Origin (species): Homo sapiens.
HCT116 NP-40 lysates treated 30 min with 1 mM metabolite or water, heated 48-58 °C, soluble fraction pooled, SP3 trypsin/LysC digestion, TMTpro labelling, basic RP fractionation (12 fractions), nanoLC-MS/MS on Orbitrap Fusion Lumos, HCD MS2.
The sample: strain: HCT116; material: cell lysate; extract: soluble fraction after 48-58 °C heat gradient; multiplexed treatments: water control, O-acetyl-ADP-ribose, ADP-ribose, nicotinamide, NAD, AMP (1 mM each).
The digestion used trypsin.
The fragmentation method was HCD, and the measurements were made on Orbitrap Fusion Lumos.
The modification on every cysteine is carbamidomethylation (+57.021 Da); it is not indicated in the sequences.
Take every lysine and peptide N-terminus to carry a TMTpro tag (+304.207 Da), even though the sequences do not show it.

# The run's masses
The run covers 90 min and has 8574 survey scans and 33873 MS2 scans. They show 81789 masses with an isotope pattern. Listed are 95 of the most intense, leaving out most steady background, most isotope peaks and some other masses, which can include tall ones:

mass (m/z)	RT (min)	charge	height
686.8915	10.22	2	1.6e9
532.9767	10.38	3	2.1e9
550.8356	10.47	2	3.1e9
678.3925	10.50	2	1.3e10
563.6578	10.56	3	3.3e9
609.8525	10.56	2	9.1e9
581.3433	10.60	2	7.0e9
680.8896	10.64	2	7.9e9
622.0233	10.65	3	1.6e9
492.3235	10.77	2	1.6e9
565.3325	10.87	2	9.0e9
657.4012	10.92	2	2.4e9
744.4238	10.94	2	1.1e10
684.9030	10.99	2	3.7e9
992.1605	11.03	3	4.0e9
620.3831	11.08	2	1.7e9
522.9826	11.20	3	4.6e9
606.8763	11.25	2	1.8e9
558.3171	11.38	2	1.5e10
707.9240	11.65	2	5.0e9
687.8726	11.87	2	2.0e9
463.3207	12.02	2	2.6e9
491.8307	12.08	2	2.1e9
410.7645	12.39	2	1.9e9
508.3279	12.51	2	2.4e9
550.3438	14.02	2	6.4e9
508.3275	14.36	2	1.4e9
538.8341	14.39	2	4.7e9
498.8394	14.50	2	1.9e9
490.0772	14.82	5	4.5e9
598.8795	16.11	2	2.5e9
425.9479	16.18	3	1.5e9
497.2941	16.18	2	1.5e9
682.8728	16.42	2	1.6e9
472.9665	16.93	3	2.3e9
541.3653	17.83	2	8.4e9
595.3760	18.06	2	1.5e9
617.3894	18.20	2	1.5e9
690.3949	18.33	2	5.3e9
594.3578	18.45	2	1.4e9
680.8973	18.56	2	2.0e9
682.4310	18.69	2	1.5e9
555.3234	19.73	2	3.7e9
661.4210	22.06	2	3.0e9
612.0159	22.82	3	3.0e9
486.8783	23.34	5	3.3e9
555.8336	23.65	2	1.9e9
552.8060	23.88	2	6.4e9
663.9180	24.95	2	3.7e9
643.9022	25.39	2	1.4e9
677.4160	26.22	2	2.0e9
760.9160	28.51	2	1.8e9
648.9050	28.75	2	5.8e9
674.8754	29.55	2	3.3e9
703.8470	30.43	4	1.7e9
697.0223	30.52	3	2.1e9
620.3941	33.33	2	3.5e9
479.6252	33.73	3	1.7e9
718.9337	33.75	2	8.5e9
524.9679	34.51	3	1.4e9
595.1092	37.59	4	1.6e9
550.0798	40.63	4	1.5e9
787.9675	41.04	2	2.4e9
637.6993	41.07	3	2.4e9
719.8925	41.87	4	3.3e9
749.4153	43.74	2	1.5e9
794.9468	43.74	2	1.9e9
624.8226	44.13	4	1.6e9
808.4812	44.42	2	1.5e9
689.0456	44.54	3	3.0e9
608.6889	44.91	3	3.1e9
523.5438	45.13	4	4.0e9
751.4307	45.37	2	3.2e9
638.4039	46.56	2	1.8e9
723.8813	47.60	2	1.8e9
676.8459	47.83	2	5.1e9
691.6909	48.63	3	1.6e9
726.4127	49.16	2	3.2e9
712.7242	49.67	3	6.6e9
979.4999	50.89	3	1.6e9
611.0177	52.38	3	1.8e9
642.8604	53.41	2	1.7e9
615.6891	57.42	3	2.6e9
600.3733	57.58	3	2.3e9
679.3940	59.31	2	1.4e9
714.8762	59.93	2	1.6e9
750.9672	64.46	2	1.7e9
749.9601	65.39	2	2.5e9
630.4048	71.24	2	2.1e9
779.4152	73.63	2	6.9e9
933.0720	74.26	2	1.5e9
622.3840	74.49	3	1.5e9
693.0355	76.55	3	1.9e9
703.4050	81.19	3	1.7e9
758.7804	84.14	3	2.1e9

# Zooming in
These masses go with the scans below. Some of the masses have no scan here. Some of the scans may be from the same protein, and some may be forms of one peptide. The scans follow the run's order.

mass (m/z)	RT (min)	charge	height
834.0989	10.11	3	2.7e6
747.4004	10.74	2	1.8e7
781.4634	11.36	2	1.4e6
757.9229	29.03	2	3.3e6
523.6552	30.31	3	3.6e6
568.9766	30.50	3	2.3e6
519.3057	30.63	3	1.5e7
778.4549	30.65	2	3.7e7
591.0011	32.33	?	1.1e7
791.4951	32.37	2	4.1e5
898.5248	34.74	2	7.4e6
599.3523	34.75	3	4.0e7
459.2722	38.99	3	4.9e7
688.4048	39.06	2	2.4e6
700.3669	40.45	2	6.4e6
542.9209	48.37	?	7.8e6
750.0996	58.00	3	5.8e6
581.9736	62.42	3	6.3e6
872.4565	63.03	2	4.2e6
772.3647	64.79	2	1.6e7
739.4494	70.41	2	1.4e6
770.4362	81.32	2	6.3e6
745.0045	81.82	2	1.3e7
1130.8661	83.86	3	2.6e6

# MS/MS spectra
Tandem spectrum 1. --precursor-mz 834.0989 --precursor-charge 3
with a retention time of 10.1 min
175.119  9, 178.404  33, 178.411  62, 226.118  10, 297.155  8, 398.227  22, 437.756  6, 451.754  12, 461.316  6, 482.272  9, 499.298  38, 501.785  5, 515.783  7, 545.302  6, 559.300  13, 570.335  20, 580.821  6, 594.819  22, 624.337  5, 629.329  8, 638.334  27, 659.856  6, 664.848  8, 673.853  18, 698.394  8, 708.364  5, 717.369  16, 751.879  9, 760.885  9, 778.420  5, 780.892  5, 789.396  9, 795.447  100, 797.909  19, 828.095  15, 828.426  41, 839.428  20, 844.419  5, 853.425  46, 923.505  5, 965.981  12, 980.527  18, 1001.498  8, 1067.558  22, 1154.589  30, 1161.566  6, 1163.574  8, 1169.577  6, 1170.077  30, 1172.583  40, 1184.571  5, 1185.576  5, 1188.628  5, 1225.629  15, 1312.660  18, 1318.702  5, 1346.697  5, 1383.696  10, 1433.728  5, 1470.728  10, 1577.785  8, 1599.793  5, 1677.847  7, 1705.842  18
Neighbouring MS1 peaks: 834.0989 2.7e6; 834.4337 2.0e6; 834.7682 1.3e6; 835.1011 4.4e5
Annotated peaks: 175.119 [y1] | 499.298 [y4] | 570.335 [y5] | 698.394 [y6] | 795.447 [y7] | 398.227 [y7++] | 923.505 [y8] | 980.527 [y9] | 1067.558 [y10] | 1154.589 [y11] | 1225.629 [y12] | 1312.660 [y13] | 1383.696 [y14] | 1470.728 [y15] | 461.316 [b1] | 451.754 [b5++] | 515.783 [b6++] | 559.300 [b7++] | 1188.628 [b8] | 594.819 [b8++] | 638.334 [b9++] | 1346.697 [b10] | 673.853 [b10++] | 1433.728 [b11] | 717.369 [b11++] | 760.885 [b12++] | 1577.785 [b13] | 789.396 [b13++] | 1705.842 [b14] | 853.425 [b14++] | 965.981 [b16++] | 1001.498 [b17++] | 482.272 [y4-NH3] | 778.420 [y7-NH3] | 629.329 [b9-H2O++] | 664.848 [b10-H2O++] | 708.364 [b11-H2O++] | 751.879 [b12-H2O++] | 844.419 [b14-H2O++] | 1318.702 [a10] | 1677.847 [a14] | 828.095 [prec-H2O+++] | 828.426 [prec-NH3+++] | 226.118 [int. QP] | 297.155 [int. PQA]
Match: RPSQEQSASASSGQPQAPLNR (near certain)
Protein: FK506-binding protein 15 (FKBP15, Q5T1M5)

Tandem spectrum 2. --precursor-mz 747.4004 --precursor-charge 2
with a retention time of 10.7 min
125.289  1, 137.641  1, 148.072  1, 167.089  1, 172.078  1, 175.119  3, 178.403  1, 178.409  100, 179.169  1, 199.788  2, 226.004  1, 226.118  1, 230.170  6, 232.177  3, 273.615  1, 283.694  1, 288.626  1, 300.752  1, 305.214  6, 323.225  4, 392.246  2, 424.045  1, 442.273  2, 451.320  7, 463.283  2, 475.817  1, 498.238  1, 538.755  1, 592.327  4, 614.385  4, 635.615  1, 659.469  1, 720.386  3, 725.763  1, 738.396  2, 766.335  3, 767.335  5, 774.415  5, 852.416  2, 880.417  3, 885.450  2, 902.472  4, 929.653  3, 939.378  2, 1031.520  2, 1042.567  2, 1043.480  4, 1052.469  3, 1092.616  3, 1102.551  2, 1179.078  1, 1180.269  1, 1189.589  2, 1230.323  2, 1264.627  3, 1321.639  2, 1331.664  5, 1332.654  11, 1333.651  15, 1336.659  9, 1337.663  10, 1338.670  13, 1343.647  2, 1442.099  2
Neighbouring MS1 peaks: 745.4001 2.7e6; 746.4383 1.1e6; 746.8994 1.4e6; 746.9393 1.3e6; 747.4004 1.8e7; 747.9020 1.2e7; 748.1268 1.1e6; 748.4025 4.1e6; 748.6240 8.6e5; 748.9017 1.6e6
Annotated peaks: 451.320 [y1] | 614.385 [y2] | 774.415 [y3] | 902.472 [y4] | 1031.520 [y5] | 1102.551 [y6] | 392.246 [b1] | 463.283 [b2] | 592.327 [b3] | 720.386 [b4] | 880.417 [b5] | 1043.480 [b6] | 885.450 [y4-NH3] | 852.416 [a5] | 738.396 [prec-H2O++] | 305.214 [intact tag]
Match: SAEQCYK (near certain)
Protein: NADP-dependent malic enzyme (ME1, P48163)

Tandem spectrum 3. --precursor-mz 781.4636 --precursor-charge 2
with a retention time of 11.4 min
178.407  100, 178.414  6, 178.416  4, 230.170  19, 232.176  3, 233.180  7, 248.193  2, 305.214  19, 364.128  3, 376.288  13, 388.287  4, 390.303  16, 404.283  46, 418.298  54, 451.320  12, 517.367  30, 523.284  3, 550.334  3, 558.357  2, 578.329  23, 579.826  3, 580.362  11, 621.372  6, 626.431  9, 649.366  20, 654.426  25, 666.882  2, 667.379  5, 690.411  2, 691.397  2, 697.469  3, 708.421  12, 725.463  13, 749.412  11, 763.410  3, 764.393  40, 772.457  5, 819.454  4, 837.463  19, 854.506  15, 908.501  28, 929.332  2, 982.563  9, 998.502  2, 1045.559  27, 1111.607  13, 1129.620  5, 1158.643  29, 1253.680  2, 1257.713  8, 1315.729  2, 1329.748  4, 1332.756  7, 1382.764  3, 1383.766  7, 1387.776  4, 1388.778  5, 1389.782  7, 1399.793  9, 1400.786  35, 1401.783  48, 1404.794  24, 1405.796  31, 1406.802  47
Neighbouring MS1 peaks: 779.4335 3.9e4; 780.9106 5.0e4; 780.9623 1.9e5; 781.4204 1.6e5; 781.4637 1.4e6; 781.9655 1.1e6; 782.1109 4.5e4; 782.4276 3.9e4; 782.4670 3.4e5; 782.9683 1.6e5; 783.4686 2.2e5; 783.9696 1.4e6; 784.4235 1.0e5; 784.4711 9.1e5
Annotated peaks: 451.320 [y1] | 580.362 [y2] | 708.421 [y3] | 837.463 [y4] | 908.501 [y5] | 1045.559 [y6] | 523.284 [y6++] | 1158.643 [y7] | 579.826 [y7++] | 404.283 [b1] | 517.367 [b2] | 654.426 [b3] | 725.463 [b4] | 854.506 [b5] | 982.563 [b6] | 1111.607 [b7] | 690.411 [y3-H2O] | 691.397 [y3-NH3] | 819.454 [y4-H2O] | 376.288 [a1] | 626.431 [a3] | 697.469 [a4] | 772.457 [prec-H2O++] | 305.214 [intact tag]
Match: VLHAEQEK (near certain)
Protein: FK506-binding protein 15 (FKBP15, Q5T1M5)

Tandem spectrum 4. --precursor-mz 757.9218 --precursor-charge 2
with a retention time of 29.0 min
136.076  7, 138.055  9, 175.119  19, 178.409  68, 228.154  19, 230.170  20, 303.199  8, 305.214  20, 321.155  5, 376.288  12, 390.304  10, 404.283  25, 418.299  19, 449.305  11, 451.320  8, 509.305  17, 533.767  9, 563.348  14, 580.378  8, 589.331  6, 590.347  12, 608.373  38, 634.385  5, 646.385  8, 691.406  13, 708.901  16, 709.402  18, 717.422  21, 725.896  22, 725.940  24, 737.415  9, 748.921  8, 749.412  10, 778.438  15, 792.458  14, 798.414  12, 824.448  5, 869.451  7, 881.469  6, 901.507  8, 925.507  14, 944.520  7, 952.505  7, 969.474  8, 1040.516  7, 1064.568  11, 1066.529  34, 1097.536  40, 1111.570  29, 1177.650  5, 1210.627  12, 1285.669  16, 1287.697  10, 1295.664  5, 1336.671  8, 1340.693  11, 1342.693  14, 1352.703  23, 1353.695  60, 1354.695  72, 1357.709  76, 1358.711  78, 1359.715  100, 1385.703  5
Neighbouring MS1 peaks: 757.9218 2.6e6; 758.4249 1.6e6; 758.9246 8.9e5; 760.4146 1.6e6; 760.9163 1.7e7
Annotated peaks: 175.119 [y1] | 798.414 [y6] | 869.451 [y7] | 1040.516 [y9] | 1097.536 [y10] | 418.299 [b1] | 646.385 [b4] | 717.422 [b5] | 901.507 [b7] | 1064.568 [b8] | 1177.650 [b9] | 321.155 [y2-NH3] | 390.304 [a1] | 136.076 [imm(Y)] | 305.214 [intact tag]
Match: IGGNAPSYIYR (near certain)
Protein: Translation initiation factor eIF2B subunit beta (EIF2B2, P49770)

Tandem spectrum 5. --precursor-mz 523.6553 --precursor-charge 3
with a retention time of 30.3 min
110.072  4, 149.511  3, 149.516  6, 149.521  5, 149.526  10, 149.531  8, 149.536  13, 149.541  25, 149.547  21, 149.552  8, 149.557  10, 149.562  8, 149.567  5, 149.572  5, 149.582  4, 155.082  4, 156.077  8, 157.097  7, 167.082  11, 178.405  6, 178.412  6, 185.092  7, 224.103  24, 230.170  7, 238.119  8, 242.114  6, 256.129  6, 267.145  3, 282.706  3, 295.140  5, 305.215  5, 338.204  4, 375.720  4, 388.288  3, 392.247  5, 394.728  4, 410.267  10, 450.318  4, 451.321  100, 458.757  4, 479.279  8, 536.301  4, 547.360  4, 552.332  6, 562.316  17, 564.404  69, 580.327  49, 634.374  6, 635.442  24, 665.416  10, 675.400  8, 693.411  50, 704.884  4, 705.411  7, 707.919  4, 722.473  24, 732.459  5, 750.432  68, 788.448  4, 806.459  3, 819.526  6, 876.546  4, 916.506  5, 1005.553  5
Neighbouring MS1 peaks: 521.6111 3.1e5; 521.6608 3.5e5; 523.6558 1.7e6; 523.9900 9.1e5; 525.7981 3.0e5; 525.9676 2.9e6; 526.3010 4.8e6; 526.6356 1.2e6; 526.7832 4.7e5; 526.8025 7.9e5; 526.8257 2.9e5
Annotated peaks: 451.321 [y1] | 564.404 [y2] | 282.706 [y2++] | 635.442 [y3] | 722.473 [y4] | 819.526 [y5] | 410.267 [y5++] | 876.546 [y6] | 392.247 [b1] | 479.279 [b2] | 580.327 [b3] | 693.411 [b4] | 750.432 [b5] | 1005.553 [b8] | 562.316 [b3-H2O] | 675.400 [b4-H2O] | 916.506 [b7-H2O] | 552.332 [a3] | 665.416 [a4] | 155.082 [int. GP] | 157.097 [int. PS-CO] | 167.082 [int. PS-H2O] | 185.092 [int. PS] | 224.103 [int. GPS-H2O] | 238.119 [int. PSA-H2O] | 242.114 [int. GPS] | 256.129 [int. PSA] | 305.215 [intact tag]
Match: SSTLGPSALK (near certain)
Protein: DNA/RNA-binding protein KIN17 (KIN, O60870)

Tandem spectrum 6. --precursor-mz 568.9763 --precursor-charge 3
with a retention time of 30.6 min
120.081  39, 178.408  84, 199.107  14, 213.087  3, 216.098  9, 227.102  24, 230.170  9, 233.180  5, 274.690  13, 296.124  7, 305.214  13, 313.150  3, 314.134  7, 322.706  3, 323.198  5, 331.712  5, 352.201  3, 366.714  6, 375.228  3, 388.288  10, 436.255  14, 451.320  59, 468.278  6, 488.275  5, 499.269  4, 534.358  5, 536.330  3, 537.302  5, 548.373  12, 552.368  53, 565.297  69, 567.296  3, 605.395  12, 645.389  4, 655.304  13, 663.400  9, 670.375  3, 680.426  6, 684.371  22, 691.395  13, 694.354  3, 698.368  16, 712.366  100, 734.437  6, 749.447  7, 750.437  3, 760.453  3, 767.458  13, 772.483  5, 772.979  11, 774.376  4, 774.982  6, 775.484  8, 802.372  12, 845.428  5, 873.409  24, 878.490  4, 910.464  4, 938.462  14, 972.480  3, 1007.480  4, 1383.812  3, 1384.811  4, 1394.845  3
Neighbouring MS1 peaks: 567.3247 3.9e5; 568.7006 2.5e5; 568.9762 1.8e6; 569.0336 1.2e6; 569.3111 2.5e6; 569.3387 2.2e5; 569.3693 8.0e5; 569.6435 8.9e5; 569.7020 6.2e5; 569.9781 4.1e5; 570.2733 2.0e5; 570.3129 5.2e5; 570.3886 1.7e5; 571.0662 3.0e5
Annotated peaks: 451.320 [y1] | 552.368 [y2] | 680.426 [y3] | 767.458 [y4] | 436.255 [b1] | 565.297 [b2] | 712.366 [b3] | 938.462 [b5] | 534.358 [y2-H2O] | 663.400 [y3-NH3] | 331.712 [y3-H2O++] | 749.447 [y4-H2O] | 750.437 [y4-NH3] | 375.228 [y4-H2O++] | 878.490 [y5-H2O] | 488.275 [y6-H2O++] | 694.354 [b3-H2O] | 1007.480 [b6-H2O] | 537.302 [a2] | 684.371 [a3] | 910.464 [a5] | 199.107 [int. PE-CO] | 216.098 [int. SQ] | 227.102 [int. PE] | 296.124 [int. PES-H2O] | 314.134 [int. PES] | 120.081 [imm(F)] | 305.214 [intact tag]
Match: MEFPESQTK (near certain)
Protein: Pre-mRNA-splicing factor CWC22 homolog (CWC22, Q9HCG8)

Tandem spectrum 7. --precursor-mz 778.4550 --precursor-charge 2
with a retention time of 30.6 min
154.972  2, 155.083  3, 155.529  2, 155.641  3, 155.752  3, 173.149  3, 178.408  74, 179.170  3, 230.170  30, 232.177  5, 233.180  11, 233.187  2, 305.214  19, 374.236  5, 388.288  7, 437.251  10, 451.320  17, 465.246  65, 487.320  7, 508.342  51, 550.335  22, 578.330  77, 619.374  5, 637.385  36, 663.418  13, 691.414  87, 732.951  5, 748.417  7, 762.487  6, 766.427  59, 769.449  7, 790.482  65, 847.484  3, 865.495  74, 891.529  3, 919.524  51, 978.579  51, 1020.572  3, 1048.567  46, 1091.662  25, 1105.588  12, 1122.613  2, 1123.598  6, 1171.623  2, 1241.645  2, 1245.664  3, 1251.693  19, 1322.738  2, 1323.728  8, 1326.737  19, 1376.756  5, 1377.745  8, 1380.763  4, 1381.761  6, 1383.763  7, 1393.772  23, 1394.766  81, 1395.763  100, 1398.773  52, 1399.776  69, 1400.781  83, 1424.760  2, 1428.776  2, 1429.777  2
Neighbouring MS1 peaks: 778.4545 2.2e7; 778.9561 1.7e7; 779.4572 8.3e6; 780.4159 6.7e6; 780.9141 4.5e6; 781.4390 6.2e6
Annotated peaks: 451.320 [y1] | 508.342 [y2] | 637.385 [y3] | 766.427 [y4] | 865.495 [y5] | 978.579 [y6] | 1091.662 [y7] | 465.246 [b1] | 578.330 [b2] | 691.414 [b3] | 790.482 [b4] | 919.524 [b5] | 1048.567 [b6] | 1105.588 [b7] | 619.374 [y3-H2O] | 748.417 [y4-H2O] | 847.484 [y5-H2O] | 437.251 [a1] | 550.335 [a2] | 663.418 [a3] | 762.487 [a4] | 891.529 [a5] | 1020.572 [a6] | 769.449 [prec-H2O++] | 305.214 [intact tag]
Match: CIIVEEGK (near certain)
Protein: Destrin (DSTN, P60981)

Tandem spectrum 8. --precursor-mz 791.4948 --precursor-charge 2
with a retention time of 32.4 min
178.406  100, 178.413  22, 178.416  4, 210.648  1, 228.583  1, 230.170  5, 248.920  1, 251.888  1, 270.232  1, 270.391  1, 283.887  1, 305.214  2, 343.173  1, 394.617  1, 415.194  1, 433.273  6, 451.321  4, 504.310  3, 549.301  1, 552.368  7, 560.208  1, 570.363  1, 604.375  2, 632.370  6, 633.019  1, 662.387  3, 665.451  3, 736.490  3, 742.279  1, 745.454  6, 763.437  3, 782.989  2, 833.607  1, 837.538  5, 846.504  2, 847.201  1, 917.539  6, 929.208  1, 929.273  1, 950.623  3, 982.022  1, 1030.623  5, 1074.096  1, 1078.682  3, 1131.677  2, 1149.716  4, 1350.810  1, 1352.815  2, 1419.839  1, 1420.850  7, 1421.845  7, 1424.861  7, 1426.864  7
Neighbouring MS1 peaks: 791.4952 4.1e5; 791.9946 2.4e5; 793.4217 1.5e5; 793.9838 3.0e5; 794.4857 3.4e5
Annotated peaks: 451.321 [y1] | 552.368 [y2] | 665.451 [y3] | 736.490 [y4] | 837.538 [y5] | 950.623 [y6] | 1078.682 [y7] | 1149.716 [y8] | 433.273 [b1] | 504.310 [b2] | 632.370 [b3] | 745.454 [b4] | 846.504 [b5] | 917.539 [b6] | 1030.623 [b7] | 1131.677 [b8] | 604.375 [a3] | 782.989 [prec-NH3++] | 305.214 [intact tag]
Match: QAQITALTK (near certain)
Protein: FK506-binding protein 15 (FKBP15, Q5T1M5)

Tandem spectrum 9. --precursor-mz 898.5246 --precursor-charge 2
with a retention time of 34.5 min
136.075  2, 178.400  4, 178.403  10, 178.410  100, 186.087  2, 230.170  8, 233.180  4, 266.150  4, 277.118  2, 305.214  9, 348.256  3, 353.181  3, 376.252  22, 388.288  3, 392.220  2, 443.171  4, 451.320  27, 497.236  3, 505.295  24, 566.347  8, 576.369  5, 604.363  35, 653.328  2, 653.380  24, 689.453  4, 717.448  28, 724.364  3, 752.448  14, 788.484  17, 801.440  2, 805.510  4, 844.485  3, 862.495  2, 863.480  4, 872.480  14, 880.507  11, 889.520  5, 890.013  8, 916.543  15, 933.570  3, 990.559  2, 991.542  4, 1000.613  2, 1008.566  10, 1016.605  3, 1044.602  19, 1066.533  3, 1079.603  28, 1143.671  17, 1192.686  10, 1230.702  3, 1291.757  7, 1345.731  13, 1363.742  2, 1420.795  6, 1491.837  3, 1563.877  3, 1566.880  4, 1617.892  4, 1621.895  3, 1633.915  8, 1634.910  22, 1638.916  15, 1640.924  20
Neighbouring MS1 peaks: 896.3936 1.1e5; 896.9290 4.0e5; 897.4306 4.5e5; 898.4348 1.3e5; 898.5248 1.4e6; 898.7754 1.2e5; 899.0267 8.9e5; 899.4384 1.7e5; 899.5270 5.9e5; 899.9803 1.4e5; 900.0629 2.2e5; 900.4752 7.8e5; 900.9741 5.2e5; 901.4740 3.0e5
Annotated peaks: 451.320 [y1] | 566.347 [y2] | 653.380 [y3] | 752.448 [y4] | 880.507 [y5] | 1008.566 [y6] | 1079.603 [y7] | 1192.686 [y8] | 1291.757 [y9] | 1420.795 [y10] | 376.252 [b1] | 505.295 [b2] | 604.363 [b3] | 717.448 [b4] | 788.484 [b5] | 916.543 [b6] | 1044.602 [b7] | 1143.671 [b8] | 1230.702 [b9] | 1345.731 [b10] | 862.495 [y5-H2O] | 863.480 [y5-NH3] | 990.559 [y6-H2O] | 991.542 [y6-NH3] | 348.256 [a1] | 576.369 [a3] | 689.453 [a4] | 1016.605 [a7] | 889.520 [prec-H2O++] | 890.013 [prec-NH3++] | 305.214 [intact tag]
Match: AEVIAQQVSDK (near certain)
Protein: NADP-dependent malic enzyme (ME1, P48163)

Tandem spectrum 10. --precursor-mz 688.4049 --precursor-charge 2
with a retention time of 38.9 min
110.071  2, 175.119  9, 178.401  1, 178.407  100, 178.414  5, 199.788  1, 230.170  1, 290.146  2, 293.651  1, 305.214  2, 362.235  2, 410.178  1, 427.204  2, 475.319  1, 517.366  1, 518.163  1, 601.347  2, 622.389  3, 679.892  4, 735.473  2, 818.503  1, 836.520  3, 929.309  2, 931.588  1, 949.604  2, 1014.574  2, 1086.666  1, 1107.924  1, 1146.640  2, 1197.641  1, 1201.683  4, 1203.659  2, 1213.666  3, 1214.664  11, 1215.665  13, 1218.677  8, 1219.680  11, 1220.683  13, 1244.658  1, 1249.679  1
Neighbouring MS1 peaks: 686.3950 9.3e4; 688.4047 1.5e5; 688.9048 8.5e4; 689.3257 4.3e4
Annotated peaks: 175.119 [y1] | 290.146 [y2] | 427.204 [y3] | 1014.574 [y8] | 362.235 [b1] | 475.319 [b2] | 622.389 [b3] | 735.473 [b4] | 836.520 [b5] | 949.604 [b6] | 1086.666 [b7] | 1201.683 [b8] | 601.347 [b8++] | 410.178 [y3-NH3] | 818.503 [b5-H2O] | 931.588 [b6-H2O] | 679.892 [prec-NH3++] | 110.071 [imm(H)] | 305.214 [intact tag]
Match: GLFITIHDR (near certain)
Protein: NADP-dependent malic enzyme (ME1, P48163)

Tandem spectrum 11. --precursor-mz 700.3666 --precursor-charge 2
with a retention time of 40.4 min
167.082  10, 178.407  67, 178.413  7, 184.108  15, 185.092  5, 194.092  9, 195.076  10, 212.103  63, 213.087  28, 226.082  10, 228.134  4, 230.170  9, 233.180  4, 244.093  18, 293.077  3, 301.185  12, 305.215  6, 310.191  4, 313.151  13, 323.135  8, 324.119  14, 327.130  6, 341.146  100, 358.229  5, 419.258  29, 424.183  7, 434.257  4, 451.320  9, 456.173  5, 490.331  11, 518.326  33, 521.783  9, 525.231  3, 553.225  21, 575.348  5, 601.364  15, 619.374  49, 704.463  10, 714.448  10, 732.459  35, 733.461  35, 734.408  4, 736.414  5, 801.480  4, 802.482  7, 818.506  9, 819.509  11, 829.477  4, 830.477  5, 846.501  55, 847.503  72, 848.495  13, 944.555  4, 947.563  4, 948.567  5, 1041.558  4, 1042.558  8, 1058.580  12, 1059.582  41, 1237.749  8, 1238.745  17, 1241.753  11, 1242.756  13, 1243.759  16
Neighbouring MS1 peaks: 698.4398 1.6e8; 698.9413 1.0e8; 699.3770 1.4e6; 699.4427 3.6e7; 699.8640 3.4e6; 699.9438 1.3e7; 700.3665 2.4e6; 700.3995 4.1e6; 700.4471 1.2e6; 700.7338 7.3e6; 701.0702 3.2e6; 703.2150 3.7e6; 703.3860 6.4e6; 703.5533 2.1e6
Annotated peaks: none
Match: no confident match

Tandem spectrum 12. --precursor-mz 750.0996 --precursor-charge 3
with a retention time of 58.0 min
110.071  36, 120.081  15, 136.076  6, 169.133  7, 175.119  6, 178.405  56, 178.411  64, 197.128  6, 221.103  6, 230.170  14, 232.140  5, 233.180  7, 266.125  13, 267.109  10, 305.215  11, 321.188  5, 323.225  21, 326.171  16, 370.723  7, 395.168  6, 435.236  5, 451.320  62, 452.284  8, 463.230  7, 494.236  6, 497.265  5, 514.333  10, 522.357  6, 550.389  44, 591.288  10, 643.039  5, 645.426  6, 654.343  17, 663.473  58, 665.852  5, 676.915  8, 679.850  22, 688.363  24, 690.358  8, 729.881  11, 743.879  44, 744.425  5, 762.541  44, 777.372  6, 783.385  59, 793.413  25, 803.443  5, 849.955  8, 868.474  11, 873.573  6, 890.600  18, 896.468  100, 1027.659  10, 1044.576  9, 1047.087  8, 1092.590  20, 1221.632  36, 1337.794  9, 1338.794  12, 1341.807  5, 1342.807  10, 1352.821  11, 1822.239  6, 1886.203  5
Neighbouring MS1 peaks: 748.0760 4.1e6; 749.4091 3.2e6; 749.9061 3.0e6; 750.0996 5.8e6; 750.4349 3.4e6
Annotated peaks: 451.320 [y1] | 550.389 [y2] | 663.473 [y3] | 762.541 [y4] | 890.600 [y5] | 1027.659 [y6] | 514.333 [y6++] | 1352.821 [y9] | 676.915 [y9++] | 452.284 [b1] | 654.343 [b3] | 783.385 [b4] | 896.468 [b5] | 1092.590 [b7] | 1221.632 [b8] | 679.850 [b9++] | 743.879 [b10++] | 793.413 [b11++] | 849.955 [b12++] | 873.573 [y5-NH3] | 868.474 [a5] | 744.425 [prec-NH3+++] | 169.133 [int. PV-CO] | 197.128 [int. PV] | 266.125 [int. HQ] | 267.109 [int. EH] | 326.171 [int. PVE] | 395.168 [int. EHQ] | 463.230 [int. PVEH] | 494.236 [int. VEHQ] | 591.288 [int. PVEHQ] | 690.358 [int. PVEHQV] | 110.071 [imm(H)] | 120.081 [imm(F)] | 305.215 [intact tag]
Match: FSDEIPVEHQVLVK (near certain)
Protein: Secretory carrier-associated membrane protein 4 (SCAMP4, Q969E2)

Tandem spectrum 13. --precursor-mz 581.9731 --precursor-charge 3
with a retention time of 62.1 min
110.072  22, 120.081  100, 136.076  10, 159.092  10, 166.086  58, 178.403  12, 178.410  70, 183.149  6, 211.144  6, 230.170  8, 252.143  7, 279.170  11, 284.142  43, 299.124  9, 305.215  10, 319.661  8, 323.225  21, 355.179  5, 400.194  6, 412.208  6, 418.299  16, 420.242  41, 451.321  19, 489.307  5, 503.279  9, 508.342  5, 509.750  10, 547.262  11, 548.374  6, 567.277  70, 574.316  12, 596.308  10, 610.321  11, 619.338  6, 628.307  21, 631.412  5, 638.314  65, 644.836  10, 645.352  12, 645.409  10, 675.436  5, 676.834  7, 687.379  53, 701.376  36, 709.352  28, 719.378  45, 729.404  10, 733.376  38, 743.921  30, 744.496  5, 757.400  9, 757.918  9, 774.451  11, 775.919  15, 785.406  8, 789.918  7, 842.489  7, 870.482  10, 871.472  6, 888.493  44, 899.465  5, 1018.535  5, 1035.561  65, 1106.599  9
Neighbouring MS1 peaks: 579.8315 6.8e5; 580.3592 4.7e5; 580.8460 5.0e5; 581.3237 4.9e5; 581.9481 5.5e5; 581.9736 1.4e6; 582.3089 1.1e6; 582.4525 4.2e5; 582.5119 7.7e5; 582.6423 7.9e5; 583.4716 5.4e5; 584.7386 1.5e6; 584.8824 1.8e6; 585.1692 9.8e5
Annotated peaks: 166.086 [y1] | 279.170 [y2] | 489.307 [y4] | 645.409 [y5] | 774.451 [y6] | 888.493 [y7] | 1035.561 [y8] | 1106.599 [y9] | 420.242 [b1] | 567.277 [b2] | 638.314 [b3] | 709.352 [b4] | 628.307 [b8++] | 676.834 [b9++] | 733.376 [b10++] | 789.918 [b11++] | 870.482 [y7-H2O] | 871.472 [y7-NH3] | 1018.535 [y8-NH3] | 503.279 [b2-CH4SO] | 574.316 [b3-CH4SO] | 645.352 [b4-CH4SO] | 610.321 [a3] | 183.149 [int. PI-CO] | 211.144 [int. PI] | 400.194 [int. NER] | 547.262 [int. FNER] | 120.081 [imm(F)] | 305.215 [intact tag]
Match: DM[Oxidation]AAFNERPIIF (near certain)
Protein: NADP-dependent malic enzyme (ME1, P48163)

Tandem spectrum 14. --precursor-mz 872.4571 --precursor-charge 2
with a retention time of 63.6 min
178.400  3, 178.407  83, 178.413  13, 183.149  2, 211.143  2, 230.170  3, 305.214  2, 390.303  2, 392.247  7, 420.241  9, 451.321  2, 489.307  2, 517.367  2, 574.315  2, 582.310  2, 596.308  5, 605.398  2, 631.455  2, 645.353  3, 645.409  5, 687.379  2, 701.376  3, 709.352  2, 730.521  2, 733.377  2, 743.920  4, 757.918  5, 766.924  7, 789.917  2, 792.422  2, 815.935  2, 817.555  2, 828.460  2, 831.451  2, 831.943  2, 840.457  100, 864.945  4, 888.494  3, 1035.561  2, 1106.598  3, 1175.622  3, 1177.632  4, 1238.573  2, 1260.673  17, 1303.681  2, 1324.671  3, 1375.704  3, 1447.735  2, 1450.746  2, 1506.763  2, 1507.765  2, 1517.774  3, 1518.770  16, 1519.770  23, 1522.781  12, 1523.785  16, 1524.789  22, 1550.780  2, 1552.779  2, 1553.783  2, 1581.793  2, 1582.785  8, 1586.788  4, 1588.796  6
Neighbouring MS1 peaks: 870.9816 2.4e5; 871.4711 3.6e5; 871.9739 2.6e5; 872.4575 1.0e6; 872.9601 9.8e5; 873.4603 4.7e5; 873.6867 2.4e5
The same neutral mass as scan 13, at another charge, but 2 min later. Recurring here: scan 13's b4, b10++, b11++, y4, y5, y7, y8 and y9.
Annotated peaks: 489.307 [y4] | 645.409 [y5] | 888.494 [y7] | 1035.561 [y8] | 1106.598 [y9] | 1177.632 [y10] | 1324.671 [y11] | 420.241 [b1] | 709.352 [b4] | 733.377 [b10++] | 789.917 [b11++] | 1260.673 [y11-CH4SO] | 574.315 [b3-CH4SO] | 645.353 [b4-CH4SO] | 792.422 [b5-CH4SO] | 1238.573 [b8-NH3] | 1447.735 [b10-H2O] | 840.457 [prec-CH4SO++] | 305.214 [intact tag]
Match: DM[Oxidation]AAFNERPIIF (very likely)
Protein: NADP-dependent malic enzyme (ME1, P48163)

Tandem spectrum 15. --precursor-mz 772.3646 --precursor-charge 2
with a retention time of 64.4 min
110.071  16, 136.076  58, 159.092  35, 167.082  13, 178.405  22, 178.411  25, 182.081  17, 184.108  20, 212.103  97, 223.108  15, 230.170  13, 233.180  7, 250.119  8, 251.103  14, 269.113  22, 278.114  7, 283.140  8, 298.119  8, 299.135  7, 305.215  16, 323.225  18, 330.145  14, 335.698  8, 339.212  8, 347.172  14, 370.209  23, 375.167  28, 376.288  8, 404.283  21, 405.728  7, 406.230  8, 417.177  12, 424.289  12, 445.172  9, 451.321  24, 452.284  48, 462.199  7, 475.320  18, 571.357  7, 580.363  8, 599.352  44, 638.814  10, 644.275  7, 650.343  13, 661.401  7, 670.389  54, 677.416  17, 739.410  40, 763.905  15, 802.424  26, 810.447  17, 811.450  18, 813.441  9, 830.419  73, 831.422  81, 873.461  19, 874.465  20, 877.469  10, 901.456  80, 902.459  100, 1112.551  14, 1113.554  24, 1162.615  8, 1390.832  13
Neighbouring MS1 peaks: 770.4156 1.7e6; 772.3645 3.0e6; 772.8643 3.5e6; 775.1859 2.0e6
Annotated peaks: 182.081 [y1] | 269.113 [y2] | 452.284 [b1] | 599.352 [b2] | 670.389 [b3] | 830.419 [b4] | 901.456 [b5] | 1112.551 [b7] | 251.103 [y2-H2O] | 424.289 [a1] | 571.357 [a2] | 802.424 [a4] | 873.461 [a5] | 283.140 [int. APN] | 375.167 [int. PNY] | 462.199 [int. PNYS] | 136.076 [imm(Y)] | 305.215 [intact tag] | 874.465 [a5 M+1]
Match: FFACAPNYSY (near certain)
Protein: NudC domain-containing protein 1 (NUDCD1, Q96RS6)

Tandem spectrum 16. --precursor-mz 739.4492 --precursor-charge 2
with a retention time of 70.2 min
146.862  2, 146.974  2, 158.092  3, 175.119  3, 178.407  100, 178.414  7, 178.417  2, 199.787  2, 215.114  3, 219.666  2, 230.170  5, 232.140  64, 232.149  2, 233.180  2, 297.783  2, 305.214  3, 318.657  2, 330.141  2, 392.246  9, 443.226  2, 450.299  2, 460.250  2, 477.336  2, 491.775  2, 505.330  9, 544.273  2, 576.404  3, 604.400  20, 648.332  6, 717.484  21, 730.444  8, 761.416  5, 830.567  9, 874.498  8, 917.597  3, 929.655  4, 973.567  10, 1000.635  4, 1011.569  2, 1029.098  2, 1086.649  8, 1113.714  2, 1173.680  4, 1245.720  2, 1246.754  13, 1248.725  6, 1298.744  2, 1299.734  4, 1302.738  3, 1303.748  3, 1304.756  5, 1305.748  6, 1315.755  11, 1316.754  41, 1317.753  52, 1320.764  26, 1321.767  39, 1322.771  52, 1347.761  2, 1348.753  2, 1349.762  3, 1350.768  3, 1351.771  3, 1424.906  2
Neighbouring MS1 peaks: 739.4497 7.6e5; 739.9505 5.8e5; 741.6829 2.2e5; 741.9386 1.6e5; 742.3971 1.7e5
Annotated peaks: 175.119 [y1] | 232.140 [y2] | 460.250 [y4] | 648.332 [y6] | 761.416 [y7] | 874.498 [y8] | 973.567 [y9] | 1086.649 [y10] | 392.246 [b1] | 505.330 [b2] | 604.400 [b3] | 717.484 [b4] | 830.567 [b5] | 917.597 [b6] | 1246.754 [b9] | 158.092 [y1-NH3] | 215.114 [y2-NH3] | 330.141 [y3-NH3] | 443.226 [y4-NH3] | 544.273 [y5-NH3] | 1000.635 [b7-H2O] | 1113.714 [b8-H2O] | 477.336 [a2] | 576.404 [a3] | 730.444 [prec-H2O++] | 305.214 [intact tag]
Match: SLVIISTLDGR (near certain)
Protein: Eukaryotic translation initiation factor 2-alpha kinase 3 (EIF2AK3, Q9NZJ5)

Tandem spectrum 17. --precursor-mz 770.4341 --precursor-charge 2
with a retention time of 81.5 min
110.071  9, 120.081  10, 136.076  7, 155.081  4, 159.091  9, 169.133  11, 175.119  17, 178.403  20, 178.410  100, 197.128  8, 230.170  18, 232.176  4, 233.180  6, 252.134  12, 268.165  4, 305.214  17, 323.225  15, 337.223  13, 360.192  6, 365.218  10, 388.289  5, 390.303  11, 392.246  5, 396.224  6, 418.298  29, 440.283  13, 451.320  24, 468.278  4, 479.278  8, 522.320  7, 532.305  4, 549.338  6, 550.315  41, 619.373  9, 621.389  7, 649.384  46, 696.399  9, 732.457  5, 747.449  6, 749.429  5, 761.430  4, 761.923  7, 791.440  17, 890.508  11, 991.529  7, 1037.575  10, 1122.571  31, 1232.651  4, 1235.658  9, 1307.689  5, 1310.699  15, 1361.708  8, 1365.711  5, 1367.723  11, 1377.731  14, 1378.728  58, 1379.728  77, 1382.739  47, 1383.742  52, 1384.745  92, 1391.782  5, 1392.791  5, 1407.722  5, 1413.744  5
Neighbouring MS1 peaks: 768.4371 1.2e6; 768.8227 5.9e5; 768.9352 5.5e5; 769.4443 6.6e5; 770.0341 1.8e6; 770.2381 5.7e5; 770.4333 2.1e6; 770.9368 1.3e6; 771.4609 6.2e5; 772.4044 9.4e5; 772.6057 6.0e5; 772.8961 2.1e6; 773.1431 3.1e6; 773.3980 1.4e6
Annotated peaks: 175.119 [y1] | 749.429 [y6] | 991.529 [y8] | 1122.571 [y9] | 418.298 [b1] | 549.338 [b2] | 791.440 [b4] | 890.508 [b5] | 1037.575 [b6] | 390.303 [a1] | 761.430 [prec-H2O++] | 761.923 [prec-NH3++] | 120.081 [imm(F)] | 305.214 [intact tag]
Match: IMNQVFQSLR (near certain)
Protein: FK506-binding protein 15 (FKBP15, Q5T1M5)

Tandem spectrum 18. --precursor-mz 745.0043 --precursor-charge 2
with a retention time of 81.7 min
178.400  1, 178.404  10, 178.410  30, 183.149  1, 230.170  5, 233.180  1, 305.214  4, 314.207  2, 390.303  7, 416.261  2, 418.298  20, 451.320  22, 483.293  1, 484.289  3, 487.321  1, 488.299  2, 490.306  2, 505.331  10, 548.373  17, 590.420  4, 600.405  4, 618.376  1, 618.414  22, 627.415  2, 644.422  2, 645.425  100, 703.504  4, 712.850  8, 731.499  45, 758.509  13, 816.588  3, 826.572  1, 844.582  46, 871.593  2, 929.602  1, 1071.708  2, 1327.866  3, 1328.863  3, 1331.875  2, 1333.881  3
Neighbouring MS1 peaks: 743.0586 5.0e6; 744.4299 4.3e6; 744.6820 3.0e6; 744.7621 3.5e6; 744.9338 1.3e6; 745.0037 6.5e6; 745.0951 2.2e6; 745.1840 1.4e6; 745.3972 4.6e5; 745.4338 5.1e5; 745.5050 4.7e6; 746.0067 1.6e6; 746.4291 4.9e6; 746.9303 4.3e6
Annotated peaks: 451.320 [y1] | 548.373 [y2] | 645.425 [y3] | 758.509 [y4] | 871.593 [y5] | 1071.708 [y7] | 418.298 [b1] | 505.331 [b2] | 618.414 [b3] | 731.499 [b4] | 844.582 [b5] | 627.415 [y3-H2O] | 487.321 [b2-H2O] | 600.405 [b3-H2O] | 826.572 [b5-H2O] | 390.303 [a1] | 590.420 [a3] | 703.504 [a4] | 816.588 [a5] | 314.207 [int. SLI] | 305.214 [intact tag]
Match: ISLIIPPK (near certain)
Protein: Eukaryotic peptide chain release factor subunit 1 (ETF1, P62495)

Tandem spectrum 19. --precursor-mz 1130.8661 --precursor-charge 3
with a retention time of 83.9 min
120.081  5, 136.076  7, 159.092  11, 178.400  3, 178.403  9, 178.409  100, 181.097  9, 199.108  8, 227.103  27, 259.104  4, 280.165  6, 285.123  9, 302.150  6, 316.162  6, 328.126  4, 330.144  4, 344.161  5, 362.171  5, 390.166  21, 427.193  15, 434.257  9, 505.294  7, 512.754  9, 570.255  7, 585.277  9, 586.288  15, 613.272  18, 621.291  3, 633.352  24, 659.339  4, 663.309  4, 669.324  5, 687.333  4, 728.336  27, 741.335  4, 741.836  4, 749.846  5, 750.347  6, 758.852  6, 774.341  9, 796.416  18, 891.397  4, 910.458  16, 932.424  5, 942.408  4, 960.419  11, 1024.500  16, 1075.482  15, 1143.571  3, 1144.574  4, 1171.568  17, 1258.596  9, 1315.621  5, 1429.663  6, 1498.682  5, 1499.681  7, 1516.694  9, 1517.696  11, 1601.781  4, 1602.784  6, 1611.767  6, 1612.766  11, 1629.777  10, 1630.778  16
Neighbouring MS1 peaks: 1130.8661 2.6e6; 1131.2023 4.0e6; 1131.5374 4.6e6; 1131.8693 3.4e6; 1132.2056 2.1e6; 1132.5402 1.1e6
Annotated peaks: 302.150 [y2] | 728.336 [y7] | 891.397 [y8] | 1075.482 [y10] | 434.257 [b1] | 505.294 [b2] | 633.352 [b3] | 796.416 [b4] | 910.458 [b5] | 1024.500 [b6] | 1171.568 [b7] | 1258.596 [b8] | 1315.621 [b9] | 1429.663 [b10] | 1516.694 [b11] | 1629.777 [b12] | 613.272 [y6-H2O] | 960.419 [y9-H2O] | 1517.696 [y14-H2O] | 1498.682 [b11-H2O] | 1499.681 [b11-NH3] | 1611.767 [b12-H2O] | 1612.766 [b12-NH3] | 1143.571 [a7] | 1601.781 [a12] | 181.097 [int. PT-H2O] | 199.108 [int. PT] | 227.103 [int. PE] | 259.104 [int. SGN] | 344.161 [int. YPT-H2O] | 362.171 [int. YPT] | 390.166 [int. PEY] | 427.193 [int. PGSGQ] | 687.333 [int. PEYPTV] | 120.081 [imm(F)] | 136.076 [imm(Y)] | 159.092 [imm(W)] | 1144.574 [a7 M+1] | 1602.784 [a12 M+1] | 1630.778 [b12 M+1]
Match: EAQYNNFSGNSLPEYPTVPSYPGSGQWP (near certain)
Protein: Secretory carrier-associated membrane protein 4 (SCAMP4, Q969E2)

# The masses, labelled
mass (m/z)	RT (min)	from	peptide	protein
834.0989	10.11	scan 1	RPSQEQSASASSGQPQAPLNR	FKBP15
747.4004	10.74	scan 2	SAEQCYK	ME1
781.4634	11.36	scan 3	VLHAEQEK	FKBP15
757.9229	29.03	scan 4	IGGNAPSYIYR	EIF2B2
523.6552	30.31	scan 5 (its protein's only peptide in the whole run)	SSTLGPSALK	KIN (rests on one peptide)
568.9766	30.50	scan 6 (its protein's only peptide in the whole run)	MEFPESQTK	CWC22 (rests on one peptide)
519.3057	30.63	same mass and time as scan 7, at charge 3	CIIVEEGK	DSTN
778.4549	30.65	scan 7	CIIVEEGK	DSTN
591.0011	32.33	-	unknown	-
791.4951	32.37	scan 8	QAQITALTK	FKBP15
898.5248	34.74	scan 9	AEVIAQQVSDK	ME1
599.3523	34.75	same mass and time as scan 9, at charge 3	AEVIAQQVSDK	ME1
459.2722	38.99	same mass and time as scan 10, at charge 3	GLFITIHDR	ME1
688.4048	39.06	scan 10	GLFITIHDR	ME1
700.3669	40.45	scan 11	unknown	-
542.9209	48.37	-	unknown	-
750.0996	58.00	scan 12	FSDEIPVEHQVLVK	SCAMP4
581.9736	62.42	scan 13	DM[Oxidation]AAFNERPIIF	ME1
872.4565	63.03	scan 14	DM[Oxidation]AAFNERPIIF	ME1
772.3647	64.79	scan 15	FFACAPNYSY	NUDCD1
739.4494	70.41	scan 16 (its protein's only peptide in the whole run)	SLVIISTLDGR	EIF2AK3 (rests on one peptide)
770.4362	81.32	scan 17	IMNQVFQSLR	FKBP15
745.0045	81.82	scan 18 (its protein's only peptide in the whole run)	ISLIIPPK	ETF1 (rests on one peptide)
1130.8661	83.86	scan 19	EAQYNNFSGNSLPEYPTVPSYPGSGQWP	SCAMP4

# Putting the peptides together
- Scans 1, 3, 8 and 17: 4 peptides of FK506-binding protein 15 (FKBP15, Q5T1M5). These scans cover residues 631-638, 849-857, 890-899 and 954-974 of its 1219 residues.
- Scans 2, 9, 10, 13 and 14: 4 peptides of NADP-dependent malic enzyme (ME1, P48163). These scans cover residues 122-130, 393-404, 416-422 and 482-492 of its 572 residues.
- Scans 12 and 19: 2 peptides of Secretory carrier-associated membrane protein 4 (SCAMP4, Q969E2). These scans cover residues 25-38 and 202-229 of its 229 residues.